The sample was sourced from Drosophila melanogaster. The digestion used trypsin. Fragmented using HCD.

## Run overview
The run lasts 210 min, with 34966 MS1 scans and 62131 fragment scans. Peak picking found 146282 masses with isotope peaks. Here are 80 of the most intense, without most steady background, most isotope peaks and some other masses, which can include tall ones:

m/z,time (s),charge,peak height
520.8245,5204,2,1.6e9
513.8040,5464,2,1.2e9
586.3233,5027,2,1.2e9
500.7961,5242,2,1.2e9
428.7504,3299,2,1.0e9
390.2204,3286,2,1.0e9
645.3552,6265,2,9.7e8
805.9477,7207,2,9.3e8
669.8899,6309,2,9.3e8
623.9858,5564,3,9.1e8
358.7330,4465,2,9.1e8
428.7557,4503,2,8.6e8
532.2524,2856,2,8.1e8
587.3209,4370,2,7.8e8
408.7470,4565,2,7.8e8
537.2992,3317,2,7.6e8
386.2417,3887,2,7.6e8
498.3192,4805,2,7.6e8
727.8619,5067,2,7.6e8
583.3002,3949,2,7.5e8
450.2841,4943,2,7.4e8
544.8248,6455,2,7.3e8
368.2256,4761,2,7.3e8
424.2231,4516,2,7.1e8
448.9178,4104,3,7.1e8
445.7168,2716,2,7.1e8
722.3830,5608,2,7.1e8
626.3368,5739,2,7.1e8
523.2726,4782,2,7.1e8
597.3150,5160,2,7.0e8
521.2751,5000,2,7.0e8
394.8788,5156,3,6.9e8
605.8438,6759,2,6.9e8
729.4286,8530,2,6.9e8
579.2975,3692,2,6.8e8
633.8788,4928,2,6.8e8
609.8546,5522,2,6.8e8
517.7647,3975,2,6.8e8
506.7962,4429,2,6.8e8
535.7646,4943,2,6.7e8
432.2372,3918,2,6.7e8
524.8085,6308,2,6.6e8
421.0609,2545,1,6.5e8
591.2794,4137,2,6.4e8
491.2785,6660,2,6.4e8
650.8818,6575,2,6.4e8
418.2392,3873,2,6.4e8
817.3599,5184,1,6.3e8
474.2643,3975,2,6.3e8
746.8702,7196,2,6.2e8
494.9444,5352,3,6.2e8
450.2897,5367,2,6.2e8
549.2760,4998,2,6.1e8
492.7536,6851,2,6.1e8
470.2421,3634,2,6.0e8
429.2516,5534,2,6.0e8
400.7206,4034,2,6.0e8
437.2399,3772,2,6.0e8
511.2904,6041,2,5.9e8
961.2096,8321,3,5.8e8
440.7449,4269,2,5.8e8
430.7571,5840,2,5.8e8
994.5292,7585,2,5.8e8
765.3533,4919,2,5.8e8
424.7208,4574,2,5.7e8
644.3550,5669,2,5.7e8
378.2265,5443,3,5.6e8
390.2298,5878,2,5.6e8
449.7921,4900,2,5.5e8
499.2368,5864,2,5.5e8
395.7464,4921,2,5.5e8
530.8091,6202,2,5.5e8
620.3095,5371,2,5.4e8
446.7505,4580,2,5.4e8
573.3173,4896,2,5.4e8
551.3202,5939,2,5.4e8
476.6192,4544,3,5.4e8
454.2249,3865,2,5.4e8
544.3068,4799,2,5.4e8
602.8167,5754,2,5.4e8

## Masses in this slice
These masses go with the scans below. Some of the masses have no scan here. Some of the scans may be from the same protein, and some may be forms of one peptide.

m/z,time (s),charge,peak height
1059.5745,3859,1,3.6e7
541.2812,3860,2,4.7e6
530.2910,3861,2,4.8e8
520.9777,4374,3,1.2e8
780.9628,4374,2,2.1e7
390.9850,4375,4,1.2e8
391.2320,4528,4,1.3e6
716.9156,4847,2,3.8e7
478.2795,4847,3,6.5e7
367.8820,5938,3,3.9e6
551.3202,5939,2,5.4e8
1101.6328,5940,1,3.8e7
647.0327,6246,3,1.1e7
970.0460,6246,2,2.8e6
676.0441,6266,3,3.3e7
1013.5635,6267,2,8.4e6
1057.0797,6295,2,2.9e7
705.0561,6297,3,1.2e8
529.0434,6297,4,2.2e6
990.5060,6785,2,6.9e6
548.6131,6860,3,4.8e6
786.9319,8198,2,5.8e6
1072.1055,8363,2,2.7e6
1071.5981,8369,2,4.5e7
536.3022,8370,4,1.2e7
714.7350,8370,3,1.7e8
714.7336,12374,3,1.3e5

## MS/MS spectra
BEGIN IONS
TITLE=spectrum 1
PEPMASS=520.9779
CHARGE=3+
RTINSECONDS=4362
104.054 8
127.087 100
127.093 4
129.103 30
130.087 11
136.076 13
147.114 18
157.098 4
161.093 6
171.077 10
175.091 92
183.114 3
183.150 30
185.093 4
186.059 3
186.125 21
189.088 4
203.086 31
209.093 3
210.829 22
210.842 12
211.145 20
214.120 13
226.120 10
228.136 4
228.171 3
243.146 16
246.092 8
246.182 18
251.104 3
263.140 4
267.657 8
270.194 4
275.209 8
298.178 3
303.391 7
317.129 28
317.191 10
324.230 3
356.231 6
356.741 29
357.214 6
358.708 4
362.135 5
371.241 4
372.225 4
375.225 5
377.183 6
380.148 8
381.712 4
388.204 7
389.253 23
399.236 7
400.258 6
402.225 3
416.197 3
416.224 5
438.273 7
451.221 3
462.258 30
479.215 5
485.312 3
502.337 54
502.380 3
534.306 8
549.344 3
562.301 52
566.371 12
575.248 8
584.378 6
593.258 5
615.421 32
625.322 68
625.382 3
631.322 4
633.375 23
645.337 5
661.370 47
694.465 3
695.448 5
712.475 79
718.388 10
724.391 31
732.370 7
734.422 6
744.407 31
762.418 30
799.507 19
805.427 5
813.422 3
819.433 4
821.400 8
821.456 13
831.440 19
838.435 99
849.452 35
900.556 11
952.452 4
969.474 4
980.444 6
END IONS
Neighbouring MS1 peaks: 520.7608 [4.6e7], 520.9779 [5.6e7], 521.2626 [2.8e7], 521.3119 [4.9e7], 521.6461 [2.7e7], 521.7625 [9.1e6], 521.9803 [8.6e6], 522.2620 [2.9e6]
Best candidate: LREYVTSPIINKK (0.99)
Ions assigned: 127.087: b(2)-NH3²⁺ | 129.103: y(1)-H2O | 130.087: y(1)-NH3 | 136.076: Y immonium | 147.114: y(1) | 157.098: SP-CO internal | 161.093: TS-CO internal | 171.077: TS-H2O internal | 183.150: PI-CO internal | 185.093: SP internal | 189.088: TS internal | 211.145: PI internal | 228.136: IN internal | 243.146: NK internal | 263.140: YV internal | 270.194: b(2) | 275.209: y(2) | 298.178: SPI internal | 324.230: PII internal | 356.231: INK internal | 356.741: y(6)²⁺ | 371.241: a(3) | 372.225: y(3)-NH3 | 381.712: b(6)²⁺ | 389.253: y(3) | 399.236: b(3) | 400.258: y(7)²⁺ | 416.224: b(7)-H2O²⁺ | 438.273: PIIN internal | 451.221: YVTS internal | 485.312: y(4)-NH3 | 502.337: y(4) | 534.306: a(4) | 562.301: b(4) | 566.371: PIINK internal | 615.421: y(5) | 633.375: a(5) | 661.370: b(5) | 695.448: y(6)-NH3 | 712.475: y(6) | 734.422: a(6) | 744.407: b(6)-H2O | 762.418: b(6) | 799.507: y(7) | 821.456: a(7) | 831.440: b(7)-H2O | 849.452: b(7) | 900.556: y(8)
Apparently also in the isolation window: AMNVYSEVK [z=2] - 203.086: b(2) | 246.182: y(2) | 317.129: b(3) | 375.225: y(3) | 416.197: b(4) | 462.258: y(4) | 625.322: y(5) | 724.391: y(6) | 838.435: y(7) | 969.474: y(8)

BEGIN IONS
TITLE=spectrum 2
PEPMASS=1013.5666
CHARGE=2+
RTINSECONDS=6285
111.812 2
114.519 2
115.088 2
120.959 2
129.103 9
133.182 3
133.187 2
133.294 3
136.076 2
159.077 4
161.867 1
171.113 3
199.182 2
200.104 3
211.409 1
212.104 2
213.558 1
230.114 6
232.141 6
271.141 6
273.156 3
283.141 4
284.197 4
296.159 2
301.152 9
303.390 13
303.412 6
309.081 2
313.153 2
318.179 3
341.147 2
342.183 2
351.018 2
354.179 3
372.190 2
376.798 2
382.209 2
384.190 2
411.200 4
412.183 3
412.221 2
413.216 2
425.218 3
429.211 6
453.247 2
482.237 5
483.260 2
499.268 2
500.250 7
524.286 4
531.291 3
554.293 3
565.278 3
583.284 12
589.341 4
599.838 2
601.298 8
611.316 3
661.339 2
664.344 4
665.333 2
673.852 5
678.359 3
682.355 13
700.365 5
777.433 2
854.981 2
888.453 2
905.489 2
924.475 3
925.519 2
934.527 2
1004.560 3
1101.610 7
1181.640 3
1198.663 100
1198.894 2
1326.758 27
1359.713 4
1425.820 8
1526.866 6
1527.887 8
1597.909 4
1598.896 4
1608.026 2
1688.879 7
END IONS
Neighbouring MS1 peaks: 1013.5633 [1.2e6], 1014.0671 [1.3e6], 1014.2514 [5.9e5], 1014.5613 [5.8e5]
Best candidate: SAAAQATVKPPVQVFGLEGR (0.99)
Ions assigned: 159.077: b(2) | 171.113: GL internal | 200.104: AQ internal | 212.104: b(3)-H2O | 230.114: b(3) | 232.141: y(2) | 271.141: AAQ internal | 273.156: a(4) | 283.141: b(4)-H2O | 301.152: b(4) | 372.190: AQAT internal | 411.200: b(5)-H2O | 412.183: b(5)-NH3 | 429.211: b(5) | 482.237: b(6)-H2O | 500.250: b(6) | 531.291: y(5) | 583.284: b(7)-H2O | 599.838: y(11)²⁺ | 601.298: b(7) | 661.339: y(6)-NH3 | 678.359: y(6) | 682.355: b(8)-H2O | 700.365: b(8) | 777.433: y(7) | 854.981: y(16)-NH3²⁺ | 888.453: y(8)-NH3 | 905.489: y(8) | 925.519: b(10) | 934.527: y(18)²⁺ | 1004.560: y(9) | 1101.610: y(10) | 1181.640: y(11)-NH3 | 1198.663: y(11) | 1326.758: y(12) | 1425.820: y(13) | 1526.866: y(14) | 1597.909: y(15)

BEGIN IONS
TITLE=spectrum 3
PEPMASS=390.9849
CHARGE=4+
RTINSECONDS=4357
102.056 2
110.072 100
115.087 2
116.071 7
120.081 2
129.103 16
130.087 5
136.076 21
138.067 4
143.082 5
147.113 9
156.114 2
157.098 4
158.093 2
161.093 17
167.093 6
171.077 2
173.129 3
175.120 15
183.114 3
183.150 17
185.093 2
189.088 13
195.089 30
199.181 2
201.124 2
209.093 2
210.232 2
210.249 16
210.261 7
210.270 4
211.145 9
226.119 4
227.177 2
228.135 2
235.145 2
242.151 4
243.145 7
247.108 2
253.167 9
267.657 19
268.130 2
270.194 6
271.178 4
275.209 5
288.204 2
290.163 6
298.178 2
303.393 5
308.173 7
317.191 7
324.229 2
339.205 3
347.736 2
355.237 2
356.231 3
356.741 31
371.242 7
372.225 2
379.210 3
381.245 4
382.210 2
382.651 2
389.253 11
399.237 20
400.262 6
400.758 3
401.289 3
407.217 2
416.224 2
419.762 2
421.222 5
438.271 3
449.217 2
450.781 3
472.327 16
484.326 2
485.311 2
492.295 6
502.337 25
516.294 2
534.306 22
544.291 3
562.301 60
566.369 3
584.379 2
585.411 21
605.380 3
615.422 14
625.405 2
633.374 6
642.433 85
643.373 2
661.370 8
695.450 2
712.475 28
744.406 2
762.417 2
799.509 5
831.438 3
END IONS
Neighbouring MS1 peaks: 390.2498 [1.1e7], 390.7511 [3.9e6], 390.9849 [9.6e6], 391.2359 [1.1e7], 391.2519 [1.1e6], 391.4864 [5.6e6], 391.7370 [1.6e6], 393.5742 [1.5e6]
The same neutral mass as scan 1, at another charge and at about the same time. Recurring here: that scan's y(1), y(2), y(3), y(4), y(5), y(6), y(6)²⁺ and y(7).
Best candidate: LREYVTSPIINKK (0.99)
Ions assigned: 102.056: E immonium | 129.103: y(1)-H2O | 130.087: y(1)-NH3 | 136.076: Y immonium | 147.113: y(1) | 253.167: b(2)-NH3 | 270.194: b(2) | 275.209: y(2) | 298.178: SPI internal | 324.229: PII internal | 356.231: INK internal | 356.741: y(6)²⁺ | 371.242: a(3) | 372.225: y(3)-NH3 | 382.210: b(3)-NH3 | 389.253: y(3) | 399.237: b(3) | 416.224: b(7)-H2O²⁺ | 438.271: PIIN internal | 449.217: REY internal | 450.781: y(8)²⁺ | 484.326: y(4)-H2O | 485.311: y(4)-NH3 | 502.337: y(4) | 534.306: a(4) | 544.291: b(4)-H2O | 562.301: b(4) | 566.369: PIINK internal | 615.422: y(5) | 633.374: a(5) | 661.370: b(5) | 695.450: y(6)-NH3 | 712.475: y(6) | 744.406: b(6)-H2O | 762.417: b(6) | 799.509: y(7) | 831.438: b(7)-H2O
Apparently also in the isolation window: HGIALLR [z=2] - 175.120: y(1) | 195.089: b(2) | 288.204: y(2) | 308.173: b(3) | 379.210: b(4) | 401.289: y(3) | 472.327: y(4) | 492.295: b(5) | 585.411: y(5) | 605.380: b(6) | 642.433: y(6)

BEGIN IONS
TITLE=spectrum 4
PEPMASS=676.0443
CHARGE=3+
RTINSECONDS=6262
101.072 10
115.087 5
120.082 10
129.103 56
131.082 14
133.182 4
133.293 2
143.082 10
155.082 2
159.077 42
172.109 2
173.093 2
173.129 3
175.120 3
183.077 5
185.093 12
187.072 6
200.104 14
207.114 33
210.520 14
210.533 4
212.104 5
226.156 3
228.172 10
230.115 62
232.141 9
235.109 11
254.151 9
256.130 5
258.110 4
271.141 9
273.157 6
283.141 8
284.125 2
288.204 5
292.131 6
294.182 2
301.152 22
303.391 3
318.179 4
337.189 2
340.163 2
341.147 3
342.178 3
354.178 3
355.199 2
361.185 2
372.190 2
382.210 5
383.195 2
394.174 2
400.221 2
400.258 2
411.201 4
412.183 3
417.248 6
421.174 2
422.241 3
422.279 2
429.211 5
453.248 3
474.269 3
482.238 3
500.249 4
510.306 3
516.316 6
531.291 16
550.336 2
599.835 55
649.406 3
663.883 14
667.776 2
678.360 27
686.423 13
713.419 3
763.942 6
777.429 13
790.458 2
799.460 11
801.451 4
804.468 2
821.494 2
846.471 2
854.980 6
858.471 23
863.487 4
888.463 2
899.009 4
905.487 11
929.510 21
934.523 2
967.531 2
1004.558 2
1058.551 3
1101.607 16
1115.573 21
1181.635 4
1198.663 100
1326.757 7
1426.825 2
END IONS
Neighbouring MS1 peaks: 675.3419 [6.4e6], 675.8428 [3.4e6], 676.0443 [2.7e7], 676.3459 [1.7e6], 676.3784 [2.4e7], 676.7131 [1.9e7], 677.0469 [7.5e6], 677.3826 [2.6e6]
Same neutral mass as scan 2, in a different charge state and at about the same time. The peaks in common include that scan's y(7), y(8), y(9), y(10), y(11), y(11)²⁺, y(12) and y(18)²⁺.
Best candidate: SAAAQATVKPPVQVFGLEGR (0.99)
Ions assigned: 101.072: Q immonium | 115.087: AA-CO internal | 120.082: F immonium | 131.082: a(2) | 143.082: AA internal | 155.082: AT-H2O internal | 159.077: b(2) | 172.109: AQ-CO internal | 173.093: AT internal | 175.120: y(1) | 187.072: EG internal | 200.104: AQ internal | 212.104: b(3)-H2O | 226.156: KP internal | 228.172: VK internal | 230.115: b(3) | 232.141: y(2) | 271.141: AAQ internal | 273.157: a(4) | 283.141: b(4)-H2O | 294.182: PPV internal | 301.152: b(4) | 342.178: AAAQ internal | 361.185: y(3) | 372.190: AQAT internal | 400.221: QATV internal | 400.258: ATVK internal | 411.201: b(5)-H2O | 412.183: b(5)-NH3 | 422.241: PPVQ internal | 422.279: VKPP internal | 429.211: b(5) | 453.248: y(8)²⁺ | 474.269: y(4) | 482.238: b(6)-H2O | 500.249: b(6) | 531.291: y(5) | 599.835: y(11)²⁺ | 663.883: y(12)²⁺ | 678.360: y(6) | 713.419: y(13)²⁺ | 763.942: y(14)²⁺ | 777.429: y(7) | 790.458: y(15)-H2O²⁺ | 799.460: y(15)²⁺ | 854.980: y(16)-NH3²⁺ | 863.487: y(16)²⁺ | 888.463: y(8)-NH3 | 899.009: y(17)²⁺ | 905.487: y(8) | 934.523: y(18)²⁺ | 1004.558: y(9) | 1101.607: y(10) | 1181.635: y(11)-NH3 | 1198.663: y(11) | 1326.757: y(12)

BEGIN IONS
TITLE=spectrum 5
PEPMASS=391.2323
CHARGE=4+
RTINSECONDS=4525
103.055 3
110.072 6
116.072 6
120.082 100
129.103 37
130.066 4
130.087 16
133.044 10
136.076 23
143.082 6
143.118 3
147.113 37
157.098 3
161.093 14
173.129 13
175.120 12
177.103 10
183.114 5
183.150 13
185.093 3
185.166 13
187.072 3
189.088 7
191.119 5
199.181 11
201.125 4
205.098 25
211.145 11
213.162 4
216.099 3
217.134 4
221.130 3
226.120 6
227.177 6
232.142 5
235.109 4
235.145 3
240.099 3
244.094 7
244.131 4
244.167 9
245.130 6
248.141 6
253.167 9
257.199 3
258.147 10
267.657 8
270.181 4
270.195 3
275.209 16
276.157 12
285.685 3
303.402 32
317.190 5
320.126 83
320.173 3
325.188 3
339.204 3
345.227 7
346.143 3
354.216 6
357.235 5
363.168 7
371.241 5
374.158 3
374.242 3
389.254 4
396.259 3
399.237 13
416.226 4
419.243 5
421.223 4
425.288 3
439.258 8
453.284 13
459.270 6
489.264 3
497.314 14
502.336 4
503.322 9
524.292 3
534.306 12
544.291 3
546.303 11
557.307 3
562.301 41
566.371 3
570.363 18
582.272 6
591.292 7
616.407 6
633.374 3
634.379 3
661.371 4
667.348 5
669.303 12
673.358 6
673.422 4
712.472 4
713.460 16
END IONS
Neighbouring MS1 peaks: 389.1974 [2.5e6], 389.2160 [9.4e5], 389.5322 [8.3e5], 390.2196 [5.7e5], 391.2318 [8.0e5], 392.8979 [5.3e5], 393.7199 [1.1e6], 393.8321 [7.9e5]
Relative to scan 1, this peptide measures about 0.99 Da heavier. Recurring here: scan 1's b(2), b(3), b(4), b(5), y(1) and y(2). Moved by the same mass, divided by the ion's charge: that scan's y(4) to 503.322, y(5) to 616.407, y(6) to 713.460, y(6)²⁺ to 357.235.
Best candidate: LREYVTSPIIN[+0.9840]KK (0.50) or anything else (0.50)
Ions assigned: 129.103: y(1)-H2O | 130.087: y(1)-NH3 | 136.076: Y immonium | 147.113: y(1) | 191.119: b(3)-H2O²⁺ | 253.167: b(2)-NH3 | 257.199: y(2)-H2O | 270.195: b(2) | 275.209: y(2) | 357.235: y(6)²⁺ | 371.241: a(3) | 399.237: b(3) | 416.226: b(7)-H2O²⁺ | 439.258: PIIN[+0.9840] internal | 503.322: y(4) | 534.306: a(4) | 544.291: b(4)-H2O | 562.301: b(4) | 616.407: y(5) | 633.374: a(5) | 661.371: b(5) | 713.460: y(6)

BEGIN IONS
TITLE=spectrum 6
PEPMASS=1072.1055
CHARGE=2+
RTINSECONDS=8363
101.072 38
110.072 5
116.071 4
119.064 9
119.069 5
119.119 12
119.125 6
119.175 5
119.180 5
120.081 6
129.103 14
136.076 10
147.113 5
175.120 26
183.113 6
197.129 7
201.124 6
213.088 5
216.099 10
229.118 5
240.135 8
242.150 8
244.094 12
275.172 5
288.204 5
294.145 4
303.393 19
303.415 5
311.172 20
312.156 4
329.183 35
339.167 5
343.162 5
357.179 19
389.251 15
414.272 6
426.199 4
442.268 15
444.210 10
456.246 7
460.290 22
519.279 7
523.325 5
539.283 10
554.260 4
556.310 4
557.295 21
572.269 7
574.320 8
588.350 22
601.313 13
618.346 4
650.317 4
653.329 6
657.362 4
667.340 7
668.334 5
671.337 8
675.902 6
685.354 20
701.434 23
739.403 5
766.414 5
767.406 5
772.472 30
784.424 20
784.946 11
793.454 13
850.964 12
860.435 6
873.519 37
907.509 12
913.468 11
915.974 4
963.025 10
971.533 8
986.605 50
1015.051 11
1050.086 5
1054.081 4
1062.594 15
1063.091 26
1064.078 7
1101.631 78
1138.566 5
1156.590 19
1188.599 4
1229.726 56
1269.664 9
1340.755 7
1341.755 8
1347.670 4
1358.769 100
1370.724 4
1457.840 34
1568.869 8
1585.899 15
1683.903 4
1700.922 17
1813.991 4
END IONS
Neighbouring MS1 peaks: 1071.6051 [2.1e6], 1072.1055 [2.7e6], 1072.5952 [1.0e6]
Best candidate: LSQLDQVEKDLTALQATIR isolated at M+1 (0.99)
Ions assigned: 101.072: Q immonium | 175.120: y(1) | 183.113: b(2)-H2O | 201.124: b(2) | 216.099: SQ internal | 229.118: LD internal | 242.150: QL internal | 244.094: DQ internal | 288.204: y(2) | 311.172: b(3)-H2O | 312.156: b(3)-NH3 | 329.183: b(3) | 343.162: DQV internal | 357.179: QLD internal | 389.251: y(3) | 414.272: a(4) | 442.268: b(4) | 444.210: SQLD internal | 456.246: LDQV internal | 460.290: y(4) | 539.283: b(5)-H2O | 557.295: b(5) | 588.350: y(5) | 657.362: a(6) | 667.340: b(6)-H2O | 668.334: b(6)-NH3 | 685.354: b(6) | 701.434: y(6) | 766.414: b(7)-H2O | 772.472: y(7) | 784.424: b(7) | 784.946: y(14)-NH3²⁺ | 793.454: y(14)²⁺ | 850.964: y(15)²⁺ | 873.519: y(8) | 907.509: y(16)²⁺ | 913.468: b(8) | 963.025: y(17)-NH3²⁺ | 971.533: y(17)²⁺ | 986.605: y(9) | 1015.051: y(18)²⁺ | 1062.594: prec-H2O²⁺ | 1063.091: prec-NH3²⁺ | 1101.631: y(10) | 1156.590: b(10) | 1229.726: y(11) | 1269.664: b(11) | 1340.755: y(12)-H2O | 1341.755: y(12)-NH3 | 1358.769: y(12) | 1370.724: b(12) | 1457.840: y(13) | 1568.869: y(14)-NH3 | 1585.899: y(14) | 1683.903: y(15)-NH3 | 1700.922: y(15)

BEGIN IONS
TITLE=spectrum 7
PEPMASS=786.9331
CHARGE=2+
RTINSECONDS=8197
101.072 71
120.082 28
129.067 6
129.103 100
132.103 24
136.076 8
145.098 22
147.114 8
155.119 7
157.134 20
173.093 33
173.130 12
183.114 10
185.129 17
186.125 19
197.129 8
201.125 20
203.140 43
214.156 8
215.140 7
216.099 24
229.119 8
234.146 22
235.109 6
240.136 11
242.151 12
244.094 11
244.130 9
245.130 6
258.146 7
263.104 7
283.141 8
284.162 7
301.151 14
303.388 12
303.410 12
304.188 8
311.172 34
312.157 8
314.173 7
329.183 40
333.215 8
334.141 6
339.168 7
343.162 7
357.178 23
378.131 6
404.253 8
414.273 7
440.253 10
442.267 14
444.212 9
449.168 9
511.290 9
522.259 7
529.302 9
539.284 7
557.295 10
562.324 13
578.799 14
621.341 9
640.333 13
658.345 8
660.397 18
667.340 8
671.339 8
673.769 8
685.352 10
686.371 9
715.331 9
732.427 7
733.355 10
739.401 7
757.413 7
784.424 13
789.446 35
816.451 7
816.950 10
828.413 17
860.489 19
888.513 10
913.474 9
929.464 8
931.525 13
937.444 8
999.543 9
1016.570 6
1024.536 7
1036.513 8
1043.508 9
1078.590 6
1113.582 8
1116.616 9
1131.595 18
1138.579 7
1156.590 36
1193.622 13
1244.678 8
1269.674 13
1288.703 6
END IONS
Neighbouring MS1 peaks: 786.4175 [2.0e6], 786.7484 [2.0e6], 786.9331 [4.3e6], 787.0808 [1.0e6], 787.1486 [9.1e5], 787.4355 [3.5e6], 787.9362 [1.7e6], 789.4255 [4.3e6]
Best candidate: LSQLDQVEKDLTAL (0.99)
Ions assigned: 101.072: Q immonium | 132.103: y(1) | 173.130: a(2) | 183.114: b(2)-H2O | 185.129: y(2)-H2O | 201.125: b(2) | 203.140: y(2) | 304.188: y(3) | 311.172: b(3)-H2O | 312.157: b(3)-NH3 | 329.183: b(3) | 343.162: DQV internal | 357.178: QLD internal | 414.273: a(4) | 442.267: b(4) | 444.212: SQLD internal | 529.302: a(5) | 539.284: b(5)-H2O | 557.295: b(5) | 578.799: b(10)²⁺ | 660.397: y(6) | 667.340: b(6)-H2O | 685.352: b(6) | 784.424: b(7) | 789.446: y(7) | 888.513: y(8) | 913.474: b(8) | 999.543: y(9)-NH3 | 1016.570: y(9) | 1024.536: b(9)-NH3 | 1113.582: y(10)-H2O | 1131.595: y(10) | 1138.579: b(10)-H2O | 1156.590: b(10) | 1244.678: y(11) | 1269.674: b(11)

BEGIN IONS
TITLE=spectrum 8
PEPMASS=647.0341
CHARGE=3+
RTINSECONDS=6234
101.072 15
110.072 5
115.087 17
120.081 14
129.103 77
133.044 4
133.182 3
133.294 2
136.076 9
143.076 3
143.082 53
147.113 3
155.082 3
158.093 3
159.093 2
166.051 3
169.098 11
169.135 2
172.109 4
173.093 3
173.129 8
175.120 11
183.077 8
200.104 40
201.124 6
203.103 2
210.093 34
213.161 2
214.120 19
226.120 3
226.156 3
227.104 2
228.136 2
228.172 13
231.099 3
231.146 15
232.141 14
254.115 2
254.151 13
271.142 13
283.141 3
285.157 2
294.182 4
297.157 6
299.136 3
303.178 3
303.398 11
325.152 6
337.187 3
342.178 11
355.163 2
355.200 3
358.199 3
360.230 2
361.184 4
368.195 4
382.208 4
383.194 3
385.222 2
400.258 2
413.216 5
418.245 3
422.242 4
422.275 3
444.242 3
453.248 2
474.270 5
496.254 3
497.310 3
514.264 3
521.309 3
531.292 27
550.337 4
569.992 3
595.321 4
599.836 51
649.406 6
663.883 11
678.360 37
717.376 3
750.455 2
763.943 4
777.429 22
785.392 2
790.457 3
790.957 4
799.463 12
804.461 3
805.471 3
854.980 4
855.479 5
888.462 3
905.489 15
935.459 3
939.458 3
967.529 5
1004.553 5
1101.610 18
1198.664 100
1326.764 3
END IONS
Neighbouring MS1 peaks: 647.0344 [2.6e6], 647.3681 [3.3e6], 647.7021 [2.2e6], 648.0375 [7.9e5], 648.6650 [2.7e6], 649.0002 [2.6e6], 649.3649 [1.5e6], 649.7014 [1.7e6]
Against scan 4, this peptide measures about 87.03 Da lighter. Shared peaks include that scan's y(9), y(10), y(11), y(11)²⁺, y(12), y(12)²⁺, y(14)²⁺ and y(15)²⁺. Moved by the same mass: that scan's b(3) to 143.082 (b(2) here), b(4) to 214.120 (b(3) here), b(5) to 342.178 (b(4) here), b(6) to 413.216 (b(5) here).
Best candidate: AAAQATVKPPVQVFGLEGR (0.99)
Ions assigned: 101.072: Q immonium | 115.087: a(2) | 120.081: F immonium | 143.082: b(2) | 155.082: AT-H2O internal | 158.093: y(1)-NH3 | 172.109: AQ-CO internal | 173.093: AT internal | 173.129: TV-CO internal | 175.120: y(1) | 200.104: AQ internal | 201.124: TV internal | 214.120: b(3) | 226.156: KP internal | 228.136: VQ internal | 228.172: VK internal | 232.141: y(2) | 271.142: AAQ internal | 294.182: PPV internal | 325.152: b(4)-NH3 | 342.178: b(4) | 361.184: y(3) | 385.222: a(5) | 400.258: ATVK internal | 413.216: b(5) | 422.242: PPVQ internal | 422.275: VKPP internal | 444.242: y(8)-H2O²⁺ | 453.248: y(8)²⁺ | 474.270: y(4) | 496.254: b(6)-H2O | 514.264: b(6) | 521.309: PPVQV internal | 531.292: y(5) | 595.321: b(7)-H2O | 599.836: y(11)²⁺ | 663.883: y(12)²⁺ | 678.360: y(6) | 763.943: y(14)²⁺ | 777.429: y(7) | 790.457: y(15)-H2O²⁺ | 790.957: y(15)-H2O²⁺ isotope | 799.463: y(15)²⁺ | 854.980: y(16)-NH3²⁺ | 855.479: y(16)-NH3²⁺ isotope | 888.462: y(8)-NH3 | 905.489: y(8) | 1004.553: y(9) | 1101.610: y(10) | 1198.664: y(11) | 1326.764: y(12)

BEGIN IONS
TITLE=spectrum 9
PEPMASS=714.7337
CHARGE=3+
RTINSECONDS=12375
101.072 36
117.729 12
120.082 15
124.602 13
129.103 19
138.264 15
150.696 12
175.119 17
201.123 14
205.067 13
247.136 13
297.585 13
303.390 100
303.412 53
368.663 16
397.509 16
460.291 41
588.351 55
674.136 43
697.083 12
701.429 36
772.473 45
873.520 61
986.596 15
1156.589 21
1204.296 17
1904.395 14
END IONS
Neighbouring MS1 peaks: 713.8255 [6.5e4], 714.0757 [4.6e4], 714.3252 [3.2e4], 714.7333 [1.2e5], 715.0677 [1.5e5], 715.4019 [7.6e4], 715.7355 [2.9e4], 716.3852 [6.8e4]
Compared with scan 7, this peptide measures about 569.33 Da heavier. The peaks in common include scan 7's b(2) and b(10). Shifted by that mass: that scan's y(1) to 701.429 (y(6) here), y(2) to 772.473 (y(7) here), y(3) to 873.520 (y(8) here).
Best candidate: LSQLDQVEKDLTALQATIR (0.90)
Ions assigned: 101.072: Q immonium | 175.119: y(1) | 201.123: b(2) | 460.291: y(4) | 588.351: y(5) | 701.429: y(6) | 772.473: y(7) | 873.520: y(8) | 986.596: y(9) | 1156.589: b(10)

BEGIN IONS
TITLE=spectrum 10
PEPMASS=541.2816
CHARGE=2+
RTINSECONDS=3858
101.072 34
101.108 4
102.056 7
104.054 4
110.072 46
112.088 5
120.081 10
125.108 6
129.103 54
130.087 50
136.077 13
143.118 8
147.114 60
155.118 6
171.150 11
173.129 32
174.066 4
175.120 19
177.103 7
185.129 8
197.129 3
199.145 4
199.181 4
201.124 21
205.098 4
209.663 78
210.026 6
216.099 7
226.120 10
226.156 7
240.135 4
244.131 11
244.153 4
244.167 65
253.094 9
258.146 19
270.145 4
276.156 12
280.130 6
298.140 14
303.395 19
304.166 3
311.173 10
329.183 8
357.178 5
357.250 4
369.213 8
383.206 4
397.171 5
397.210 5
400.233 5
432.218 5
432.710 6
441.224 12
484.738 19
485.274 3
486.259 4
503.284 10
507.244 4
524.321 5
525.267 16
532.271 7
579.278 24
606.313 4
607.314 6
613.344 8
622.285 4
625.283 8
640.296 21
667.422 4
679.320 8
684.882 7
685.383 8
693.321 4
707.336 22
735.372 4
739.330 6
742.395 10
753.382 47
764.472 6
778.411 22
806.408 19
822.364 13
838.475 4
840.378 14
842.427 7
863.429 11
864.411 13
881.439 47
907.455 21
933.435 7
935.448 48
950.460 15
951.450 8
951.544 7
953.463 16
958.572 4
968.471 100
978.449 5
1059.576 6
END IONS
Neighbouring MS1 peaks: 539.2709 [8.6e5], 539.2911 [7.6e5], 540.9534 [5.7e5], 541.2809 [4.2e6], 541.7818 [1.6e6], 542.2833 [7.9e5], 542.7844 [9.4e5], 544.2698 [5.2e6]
Against scan 7, the neutral mass is about 491.30 Da lighter. The peaks in common include that scan's b(2) and b(3). Moved by the same mass: that scan's y(10) to 640.296 (y(5) here), y(11) to 753.382 (y(6) here).
Best candidate: LSQLDQVEK and a sodium ion in place of a proton (+21.982 Da), position not fixed by the fragments (0.90)
Ions assigned: 101.072: Q immonium | 101.108: K immonium | 102.056: E immonium | 129.103: y(1)-H2O | 130.087: y(1)-NH3 | 147.114: y(1) | 173.129: a(2) | 201.124: b(2) | 216.099: SQ internal | 258.146: y(2)-H2O | 276.156: y(2) | 311.173: b(3)-H2O | 329.183: b(3) | 357.178: QVE internal | 432.218: y(7)-H2O²⁺ | 432.710: y(7)-NH3²⁺ | 441.224: y(7)²⁺ | 484.738: y(8)²⁺ | 485.274: y(4)-H2O | 486.259: y(4)-NH3 | 503.284: y(4) | 532.271: prec-H2O²⁺ | 579.278: b(5) | 622.285: y(5)-H2O | 640.296: y(5) | 707.336: b(6) | 735.372: y(6)-H2O | 753.382: y(6) | 778.411: a(7) | 806.408: b(7) | 863.429: y(7)-H2O | 864.411: y(7)-NH3 | 881.439: y(7) | 907.455: a(8) | 935.448: b(8) | 950.460: y(8)-H2O | 951.450: y(8)-NH3 | 968.471: y(8)

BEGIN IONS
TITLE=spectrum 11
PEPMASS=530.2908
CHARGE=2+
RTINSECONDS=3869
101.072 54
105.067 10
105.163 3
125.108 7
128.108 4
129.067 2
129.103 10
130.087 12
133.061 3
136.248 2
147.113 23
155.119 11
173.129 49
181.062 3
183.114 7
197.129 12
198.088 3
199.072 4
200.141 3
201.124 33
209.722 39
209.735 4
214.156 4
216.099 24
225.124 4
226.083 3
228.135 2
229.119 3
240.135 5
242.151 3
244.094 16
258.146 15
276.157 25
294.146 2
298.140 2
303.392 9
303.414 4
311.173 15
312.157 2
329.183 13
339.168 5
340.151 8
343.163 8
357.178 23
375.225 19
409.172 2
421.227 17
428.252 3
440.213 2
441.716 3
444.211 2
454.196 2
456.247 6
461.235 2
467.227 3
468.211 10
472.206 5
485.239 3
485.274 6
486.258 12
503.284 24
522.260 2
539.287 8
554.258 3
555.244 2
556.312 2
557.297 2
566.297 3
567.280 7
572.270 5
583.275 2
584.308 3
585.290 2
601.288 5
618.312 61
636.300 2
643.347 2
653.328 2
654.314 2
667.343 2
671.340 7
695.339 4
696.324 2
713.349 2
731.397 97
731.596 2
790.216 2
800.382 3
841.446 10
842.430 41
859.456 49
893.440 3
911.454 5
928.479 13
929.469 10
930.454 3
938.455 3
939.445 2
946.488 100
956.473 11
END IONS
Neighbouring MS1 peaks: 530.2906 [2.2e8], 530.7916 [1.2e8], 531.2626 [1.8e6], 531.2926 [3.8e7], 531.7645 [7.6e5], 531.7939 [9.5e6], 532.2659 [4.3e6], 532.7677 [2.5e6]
Relative to scan 10, this peptide measures about 21.98 Da lighter. The peaks in common include scan 10's b(2), b(3), y(1), y(2) and y(4). Moved by the same mass: scan 10's b(5) to 557.297, y(5) to 618.312, y(6) to 731.397, y(7) to 859.456, y(8) to 946.488.
Best candidate: LSQLDQVEK (0.99)
Ions assigned: 101.072: Q immonium | 129.103: y(1)-H2O | 130.087: y(1)-NH3 | 147.113: y(1) | 173.129: a(2) | 183.114: b(2)-H2O | 198.088: SQ-H2O internal | 200.141: QV-CO internal | 201.124: b(2) | 214.156: QL-CO internal | 216.099: SQ internal | 228.135: QV internal | 229.119: LD internal | 242.151: QL internal | 244.094: DQ internal | 258.146: y(2)-H2O | 276.157: y(2) | 311.173: b(3)-H2O | 312.157: b(3)-NH3 | 329.183: b(3) | 343.163: DQV internal | 357.178: QLD internal | 375.225: y(3) | 421.227: y(7)-H2O²⁺ | 444.211: SQLD internal | 456.247: LDQV internal | 472.206: DQVE internal | 485.239: QLDQ internal | 485.274: y(4)-H2O | 486.258: y(4)-NH3 | 503.284: y(4) | 539.287: b(5)-H2O | 557.297: b(5) | 601.288: y(5)-NH3 | 618.312: y(5) | 667.343: b(6)-H2O | 731.397: y(6) | 841.446: y(7)-H2O | 842.430: y(7)-NH3 | 859.456: y(7) | 928.479: y(8)-H2O | 929.469: y(8)-NH3 | 946.488: y(8)

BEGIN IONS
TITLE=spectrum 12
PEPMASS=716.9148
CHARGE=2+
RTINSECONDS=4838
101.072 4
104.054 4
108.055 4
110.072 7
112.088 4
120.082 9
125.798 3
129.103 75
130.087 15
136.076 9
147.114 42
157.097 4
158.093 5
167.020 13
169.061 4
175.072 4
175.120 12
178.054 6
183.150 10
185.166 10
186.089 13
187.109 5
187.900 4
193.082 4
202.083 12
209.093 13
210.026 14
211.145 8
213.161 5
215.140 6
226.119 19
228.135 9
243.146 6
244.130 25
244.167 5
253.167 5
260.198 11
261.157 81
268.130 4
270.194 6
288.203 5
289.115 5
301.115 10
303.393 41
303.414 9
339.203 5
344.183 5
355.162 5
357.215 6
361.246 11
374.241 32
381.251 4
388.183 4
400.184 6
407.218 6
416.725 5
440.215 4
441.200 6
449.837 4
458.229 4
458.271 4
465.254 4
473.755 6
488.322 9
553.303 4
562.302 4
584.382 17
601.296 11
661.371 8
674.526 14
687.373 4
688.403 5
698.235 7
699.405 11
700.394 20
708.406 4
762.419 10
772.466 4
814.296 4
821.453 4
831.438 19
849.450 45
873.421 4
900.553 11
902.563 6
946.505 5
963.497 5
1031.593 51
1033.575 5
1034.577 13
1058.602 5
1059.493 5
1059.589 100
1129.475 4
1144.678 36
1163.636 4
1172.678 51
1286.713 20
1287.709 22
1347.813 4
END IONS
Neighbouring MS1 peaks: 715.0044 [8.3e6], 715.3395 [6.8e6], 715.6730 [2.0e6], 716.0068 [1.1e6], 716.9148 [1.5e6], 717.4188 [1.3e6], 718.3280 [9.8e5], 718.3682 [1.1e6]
Compared with scan 3, the neutral mass is about 128.10 Da lighter. Shared peaks include that scan's b(2), b(4), b(5), b(6) and y(1). Moved by the same mass: scan 3's y(3) to 261.157 (y(2) here), y(4) to 374.241 (y(3) here), y(6) to 584.382 (y(5) here).
Best candidate: LREYVTSPIINK (0.99)
Ions assigned: 112.088: R-NH3 immonium | 129.103: y(1)-H2O | 130.087: y(1)-NH3 | 136.076: Y immonium | 147.114: y(1) | 183.150: PI-CO internal | 211.145: PI internal | 228.135: IN internal | 243.146: y(2)-H2O | 244.130: y(2)-NH3 | 253.167: b(2)-NH3 | 261.157: y(2) | 270.194: b(2) | 357.215: y(3)-NH3 | 374.241: y(3) | 473.755: b(8)²⁺ | 562.302: b(4) | 584.382: y(5) | 661.371: b(5) | 708.406: prec-NH3²⁺ | 762.419: b(6) | 772.466: y(7) | 821.453: a(7) | 831.438: b(7)-H2O | 849.450: b(7) | 946.505: b(8) | 1031.593: a(9) | 1059.589: b(9) | 1144.678: a(10) | 1163.636: y(10) | 1172.678: b(10) | 1286.713: b(11) | 1287.709: b(11) isotope

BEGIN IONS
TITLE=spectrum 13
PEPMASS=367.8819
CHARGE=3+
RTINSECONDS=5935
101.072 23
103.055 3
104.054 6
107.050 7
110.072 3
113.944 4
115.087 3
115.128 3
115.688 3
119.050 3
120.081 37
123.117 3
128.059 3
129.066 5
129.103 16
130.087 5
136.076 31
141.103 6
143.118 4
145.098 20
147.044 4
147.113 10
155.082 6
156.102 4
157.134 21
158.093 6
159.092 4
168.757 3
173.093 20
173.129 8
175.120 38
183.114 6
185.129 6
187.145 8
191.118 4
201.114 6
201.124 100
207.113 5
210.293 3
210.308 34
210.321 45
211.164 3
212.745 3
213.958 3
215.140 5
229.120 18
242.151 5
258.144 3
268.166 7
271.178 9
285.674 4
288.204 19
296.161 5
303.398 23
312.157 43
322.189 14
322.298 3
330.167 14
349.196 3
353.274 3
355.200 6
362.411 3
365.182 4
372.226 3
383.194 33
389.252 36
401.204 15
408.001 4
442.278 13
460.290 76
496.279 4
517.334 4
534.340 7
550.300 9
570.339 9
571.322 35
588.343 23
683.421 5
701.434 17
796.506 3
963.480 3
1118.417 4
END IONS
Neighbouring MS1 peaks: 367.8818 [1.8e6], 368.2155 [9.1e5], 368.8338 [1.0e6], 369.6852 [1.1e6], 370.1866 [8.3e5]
Relative to scan 9, the neutral mass is about 1040.56 Da lighter. Recurring here: scan 9's y(1), y(4), y(5) and y(6).
Best candidate: DLTALQATIR (0.99)
Ions assigned: 101.072: Q immonium | 145.098: TA-CO internal | 155.082: TA-H2O internal | 157.134: AL-CO internal | 158.093: y(1)-NH3 | 173.093: TA internal | 175.120: y(1) | 185.129: AL internal | 187.145: LT-CO internal | 201.124: a(2) | 215.140: LT internal | 229.120: b(2) | 242.151: LQ internal | 271.178: y(2)-NH3 | 285.674: y(5)-H2O²⁺ | 288.204: y(2) | 312.157: b(3)-H2O | 330.167: b(3) | 372.226: y(3)-NH3 | 383.194: b(4)-H2O | 389.252: y(3) | 401.204: b(4) | 442.278: y(4)-H2O | 460.290: y(4) | 496.279: b(5)-H2O | 570.339: y(5)-H2O | 571.322: y(5)-NH3 | 588.343: y(5) | 683.421: y(6)-H2O | 701.434: y(6)

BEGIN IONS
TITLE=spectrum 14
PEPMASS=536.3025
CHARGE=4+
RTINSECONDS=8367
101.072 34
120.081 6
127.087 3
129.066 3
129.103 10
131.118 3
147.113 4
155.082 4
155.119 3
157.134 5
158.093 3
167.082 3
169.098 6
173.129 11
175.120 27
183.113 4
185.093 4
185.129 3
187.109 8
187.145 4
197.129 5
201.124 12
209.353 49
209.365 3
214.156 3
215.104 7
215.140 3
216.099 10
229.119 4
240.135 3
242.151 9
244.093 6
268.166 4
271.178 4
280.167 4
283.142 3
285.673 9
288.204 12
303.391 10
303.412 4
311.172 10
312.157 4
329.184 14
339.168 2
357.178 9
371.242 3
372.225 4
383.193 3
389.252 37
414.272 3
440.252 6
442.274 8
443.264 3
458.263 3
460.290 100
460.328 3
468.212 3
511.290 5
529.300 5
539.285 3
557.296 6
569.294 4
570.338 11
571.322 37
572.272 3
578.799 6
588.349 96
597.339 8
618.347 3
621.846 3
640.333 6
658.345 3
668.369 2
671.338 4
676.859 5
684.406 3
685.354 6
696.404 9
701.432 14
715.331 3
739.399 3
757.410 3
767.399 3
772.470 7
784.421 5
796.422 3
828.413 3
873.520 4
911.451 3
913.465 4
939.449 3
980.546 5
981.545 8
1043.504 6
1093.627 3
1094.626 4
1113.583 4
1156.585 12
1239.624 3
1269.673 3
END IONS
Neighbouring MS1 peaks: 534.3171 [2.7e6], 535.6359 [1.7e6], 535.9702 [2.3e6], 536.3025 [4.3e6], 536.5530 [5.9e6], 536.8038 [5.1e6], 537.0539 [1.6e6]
The same neutral mass as scan 9, at another charge, but 67 min earlier. Shared peaks include that scan's b(2), b(10), y(1), y(4), y(5), y(6), y(7) and y(8).
Best candidate: LSQLDQVEKDLTALQATIR (0.99)
Ions assigned: 101.072: Q immonium | 157.134: AL-CO internal | 158.093: y(1)-NH3 | 173.129: a(2) | 175.120: y(1) | 183.113: b(2)-H2O | 185.129: AL internal | 187.145: LT-CO internal | 197.129: LT-H2O internal | 201.124: b(2) | 214.156: QL-CO internal | 215.140: LT internal | 216.099: SQ internal | 229.119: LD internal | 242.151: QL internal | 244.093: DQ internal | 271.178: y(2)-NH3 | 285.673: y(5)-H2O²⁺ | 288.204: y(2) | 311.172: b(3)-H2O | 312.157: b(3)-NH3 | 329.184: b(3) | 357.178: QLD internal | 371.242: y(3)-H2O | 372.225: y(3)-NH3 | 389.252: y(3) | 443.264: y(4)-NH3 | 458.263: KDLT internal | 460.290: y(4) | 529.300: y(14)³⁺ | 539.285: b(5)-H2O | 557.296: b(5) | 570.338: y(5)-H2O | 571.322: y(5)-NH3 | 578.799: b(10)²⁺ | 588.349: y(5) | 676.859: b(12)-H2O²⁺ | 684.406: y(6)-NH3 | 685.354: b(6) | 701.432: y(6) | 767.399: b(7)-NH3 | 772.470: y(7) | 784.421: b(7) | 873.520: y(8) | 913.465: b(8) | 1156.585: b(10) | 1269.673: b(11)

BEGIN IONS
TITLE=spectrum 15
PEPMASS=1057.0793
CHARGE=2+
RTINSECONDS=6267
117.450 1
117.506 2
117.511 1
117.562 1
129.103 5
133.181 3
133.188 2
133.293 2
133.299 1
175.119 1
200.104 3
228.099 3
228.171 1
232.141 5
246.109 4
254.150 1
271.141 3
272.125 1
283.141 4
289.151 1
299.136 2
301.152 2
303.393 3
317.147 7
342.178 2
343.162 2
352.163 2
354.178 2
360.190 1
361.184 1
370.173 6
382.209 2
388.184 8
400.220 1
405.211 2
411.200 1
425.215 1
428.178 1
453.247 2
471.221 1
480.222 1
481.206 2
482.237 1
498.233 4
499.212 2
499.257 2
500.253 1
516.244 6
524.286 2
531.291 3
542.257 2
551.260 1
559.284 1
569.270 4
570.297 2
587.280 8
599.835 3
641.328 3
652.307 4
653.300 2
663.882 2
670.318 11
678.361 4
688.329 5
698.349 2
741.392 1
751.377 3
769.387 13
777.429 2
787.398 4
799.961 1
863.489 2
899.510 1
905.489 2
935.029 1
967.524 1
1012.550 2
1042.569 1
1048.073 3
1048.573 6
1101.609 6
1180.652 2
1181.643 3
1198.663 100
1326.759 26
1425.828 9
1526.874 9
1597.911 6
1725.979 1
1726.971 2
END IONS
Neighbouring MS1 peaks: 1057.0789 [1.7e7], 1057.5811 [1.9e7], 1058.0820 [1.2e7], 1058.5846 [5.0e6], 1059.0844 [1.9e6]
Against scan 2, this peptide measures about 87.03 Da heavier. Recurring here: that scan's y(8), y(10), y(11), y(11)²⁺, y(12), y(13), y(14) and y(15). Shifted by that mass: scan 2's b(2) to 246.109 (b(3) here), b(3) to 317.147 (b(4) here), b(4) to 388.184 (b(5) here), b(5) to 516.244 (b(6) here), b(6) to 587.280 (b(7) here).
Best candidate: SSAAAQATVKPPVQVFGLEGR (0.99)
Ions assigned: 175.119: y(1) | 200.104: AQ internal | 228.099: b(3)-H2O | 228.171: VK internal | 232.141: y(2) | 246.109: b(3) | 271.141: AAQ internal | 283.141: QAT-H2O internal | 289.151: a(4) | 299.136: b(4)-H2O | 301.152: QAT internal | 317.147: b(4) | 342.178: AAAQ internal | 360.190: a(5) | 361.184: y(3) | 370.173: b(5)-H2O | 388.184: b(5) | 400.220: QATV internal | 498.233: b(6)-H2O | 499.212: b(6)-NH3 | 516.244: b(6) | 531.291: y(5) | 559.284: a(7) | 569.270: b(7)-H2O | 587.280: b(7) | 599.835: y(11)²⁺ | 663.882: y(12)²⁺ | 670.318: b(8)-H2O | 678.361: y(6) | 688.329: b(8) | 769.387: b(9)-H2O | 777.429: y(7) | 787.398: b(9) | 863.489: y(16)²⁺ | 905.489: y(8) | 1012.550: b(11) | 1048.073: prec-H2O²⁺ | 1048.573: prec-NH3²⁺ | 1101.609: y(10) | 1180.652: y(11)-H2O | 1181.643: y(11)-NH3 | 1198.663: y(11) | 1326.759: y(12) | 1425.828: y(13) | 1526.874: y(14) | 1597.911: y(15) | 1725.979: y(16) | 1726.971: y(16) isotope

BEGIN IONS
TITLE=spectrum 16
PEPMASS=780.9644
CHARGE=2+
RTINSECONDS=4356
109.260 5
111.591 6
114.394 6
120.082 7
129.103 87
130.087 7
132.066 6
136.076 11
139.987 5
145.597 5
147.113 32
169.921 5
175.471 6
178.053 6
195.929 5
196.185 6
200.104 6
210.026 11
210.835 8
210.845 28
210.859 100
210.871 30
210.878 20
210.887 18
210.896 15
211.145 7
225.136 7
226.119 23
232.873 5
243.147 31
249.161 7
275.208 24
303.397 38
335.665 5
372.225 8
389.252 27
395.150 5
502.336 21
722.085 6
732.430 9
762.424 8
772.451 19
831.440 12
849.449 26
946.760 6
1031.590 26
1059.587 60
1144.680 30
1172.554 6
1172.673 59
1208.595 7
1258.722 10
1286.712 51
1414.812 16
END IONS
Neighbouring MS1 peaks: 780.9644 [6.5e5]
Same neutral mass as scan 1, in a different charge state and at about the same time. Shared peaks include that scan's b(6), b(7), y(1), y(2), y(3) and y(4).
Best candidate: LREYVTSPIINKK (0.99)
Ions assigned: 129.103: y(1)-H2O | 130.087: y(1)-NH3 | 136.076: Y immonium | 147.113: y(1) | 211.145: PI internal | 243.147: NK internal | 275.208: y(2) | 372.225: y(3)-NH3 | 389.252: y(3) | 502.336: y(4) | 762.424: b(6) | 772.451: prec-NH3²⁺ | 831.440: b(7)-H2O | 849.449: b(7) | 1031.590: a(9) | 1059.587: b(9) | 1144.680: y(10)-H2O | 1172.673: b(10) | 1258.722: a(11) | 1286.712: b(11) | 1414.812: b(12)

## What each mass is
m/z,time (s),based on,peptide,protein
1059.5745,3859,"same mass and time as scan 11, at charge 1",LSQLDQVEK,ATPsynO
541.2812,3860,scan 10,"LSQLDQVEK and a sodium ion in place of a proton (+21.982 Da), position not fixed by the fragments",ATPsynO
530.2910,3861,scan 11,LSQLDQVEK,ATPsynO
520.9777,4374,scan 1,LREYVTSPIINKK,ATPsynO
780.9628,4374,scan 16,LREYVTSPIINKK,ATPsynO
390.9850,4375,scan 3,LREYVTSPIINKK,ATPsynO
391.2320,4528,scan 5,LREYVTSPIIN[+0.9840]KK (uncertain),"ATPsynO, if the peptide is right"
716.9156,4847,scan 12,LREYVTSPIINK,ATPsynO
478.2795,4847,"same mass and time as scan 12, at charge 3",LREYVTSPIINK,ATPsynO
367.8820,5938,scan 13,DLTALQATIR,ATPsynO
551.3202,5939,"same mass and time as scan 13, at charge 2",DLTALQATIR,ATPsynO
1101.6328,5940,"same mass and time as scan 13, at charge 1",DLTALQATIR,ATPsynO
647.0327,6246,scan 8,AAAQATVKPPVQVFGLEGR,ATPsynO
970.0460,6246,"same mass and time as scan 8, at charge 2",AAAQATVKPPVQVFGLEGR,ATPsynO
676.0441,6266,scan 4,SAAAQATVKPPVQVFGLEGR,ATPsynO
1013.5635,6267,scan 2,SAAAQATVKPPVQVFGLEGR,ATPsynO
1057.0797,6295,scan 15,SSAAAQATVKPPVQVFGLEGR,ATPsynO
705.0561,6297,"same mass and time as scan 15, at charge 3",SSAAAQATVKPPVQVFGLEGR,ATPsynO
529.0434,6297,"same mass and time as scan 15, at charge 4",SSAAAQATVKPPVQVFGLEGR,ATPsynO
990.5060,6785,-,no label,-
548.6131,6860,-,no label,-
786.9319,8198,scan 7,LSQLDQVEKDLTAL,ATPsynO
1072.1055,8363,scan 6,LSQLDQVEKDLTALQATIR isolated at M+1,ATPsynO
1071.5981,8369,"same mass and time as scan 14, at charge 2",LSQLDQVEKDLTALQATIR,ATPsynO
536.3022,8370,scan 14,LSQLDQVEKDLTALQATIR,ATPsynO
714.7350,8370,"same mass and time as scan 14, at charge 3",LSQLDQVEKDLTALQATIR,ATPsynO
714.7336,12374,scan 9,LSQLDQVEKDLTALQATIR,ATPsynO

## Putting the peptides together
- Scans 1, 2, 3, 4, 6, 7, 8, 9, 10, 11, 12, 13, 14, 15 and 16: 9 peptides of ATP synthase subunit O, mitochondrial (ATPsynO, Q24439). These scans cover residues 15-35, 47-65 and 70-82 of its 209 residues. Scan 5 may belong here too.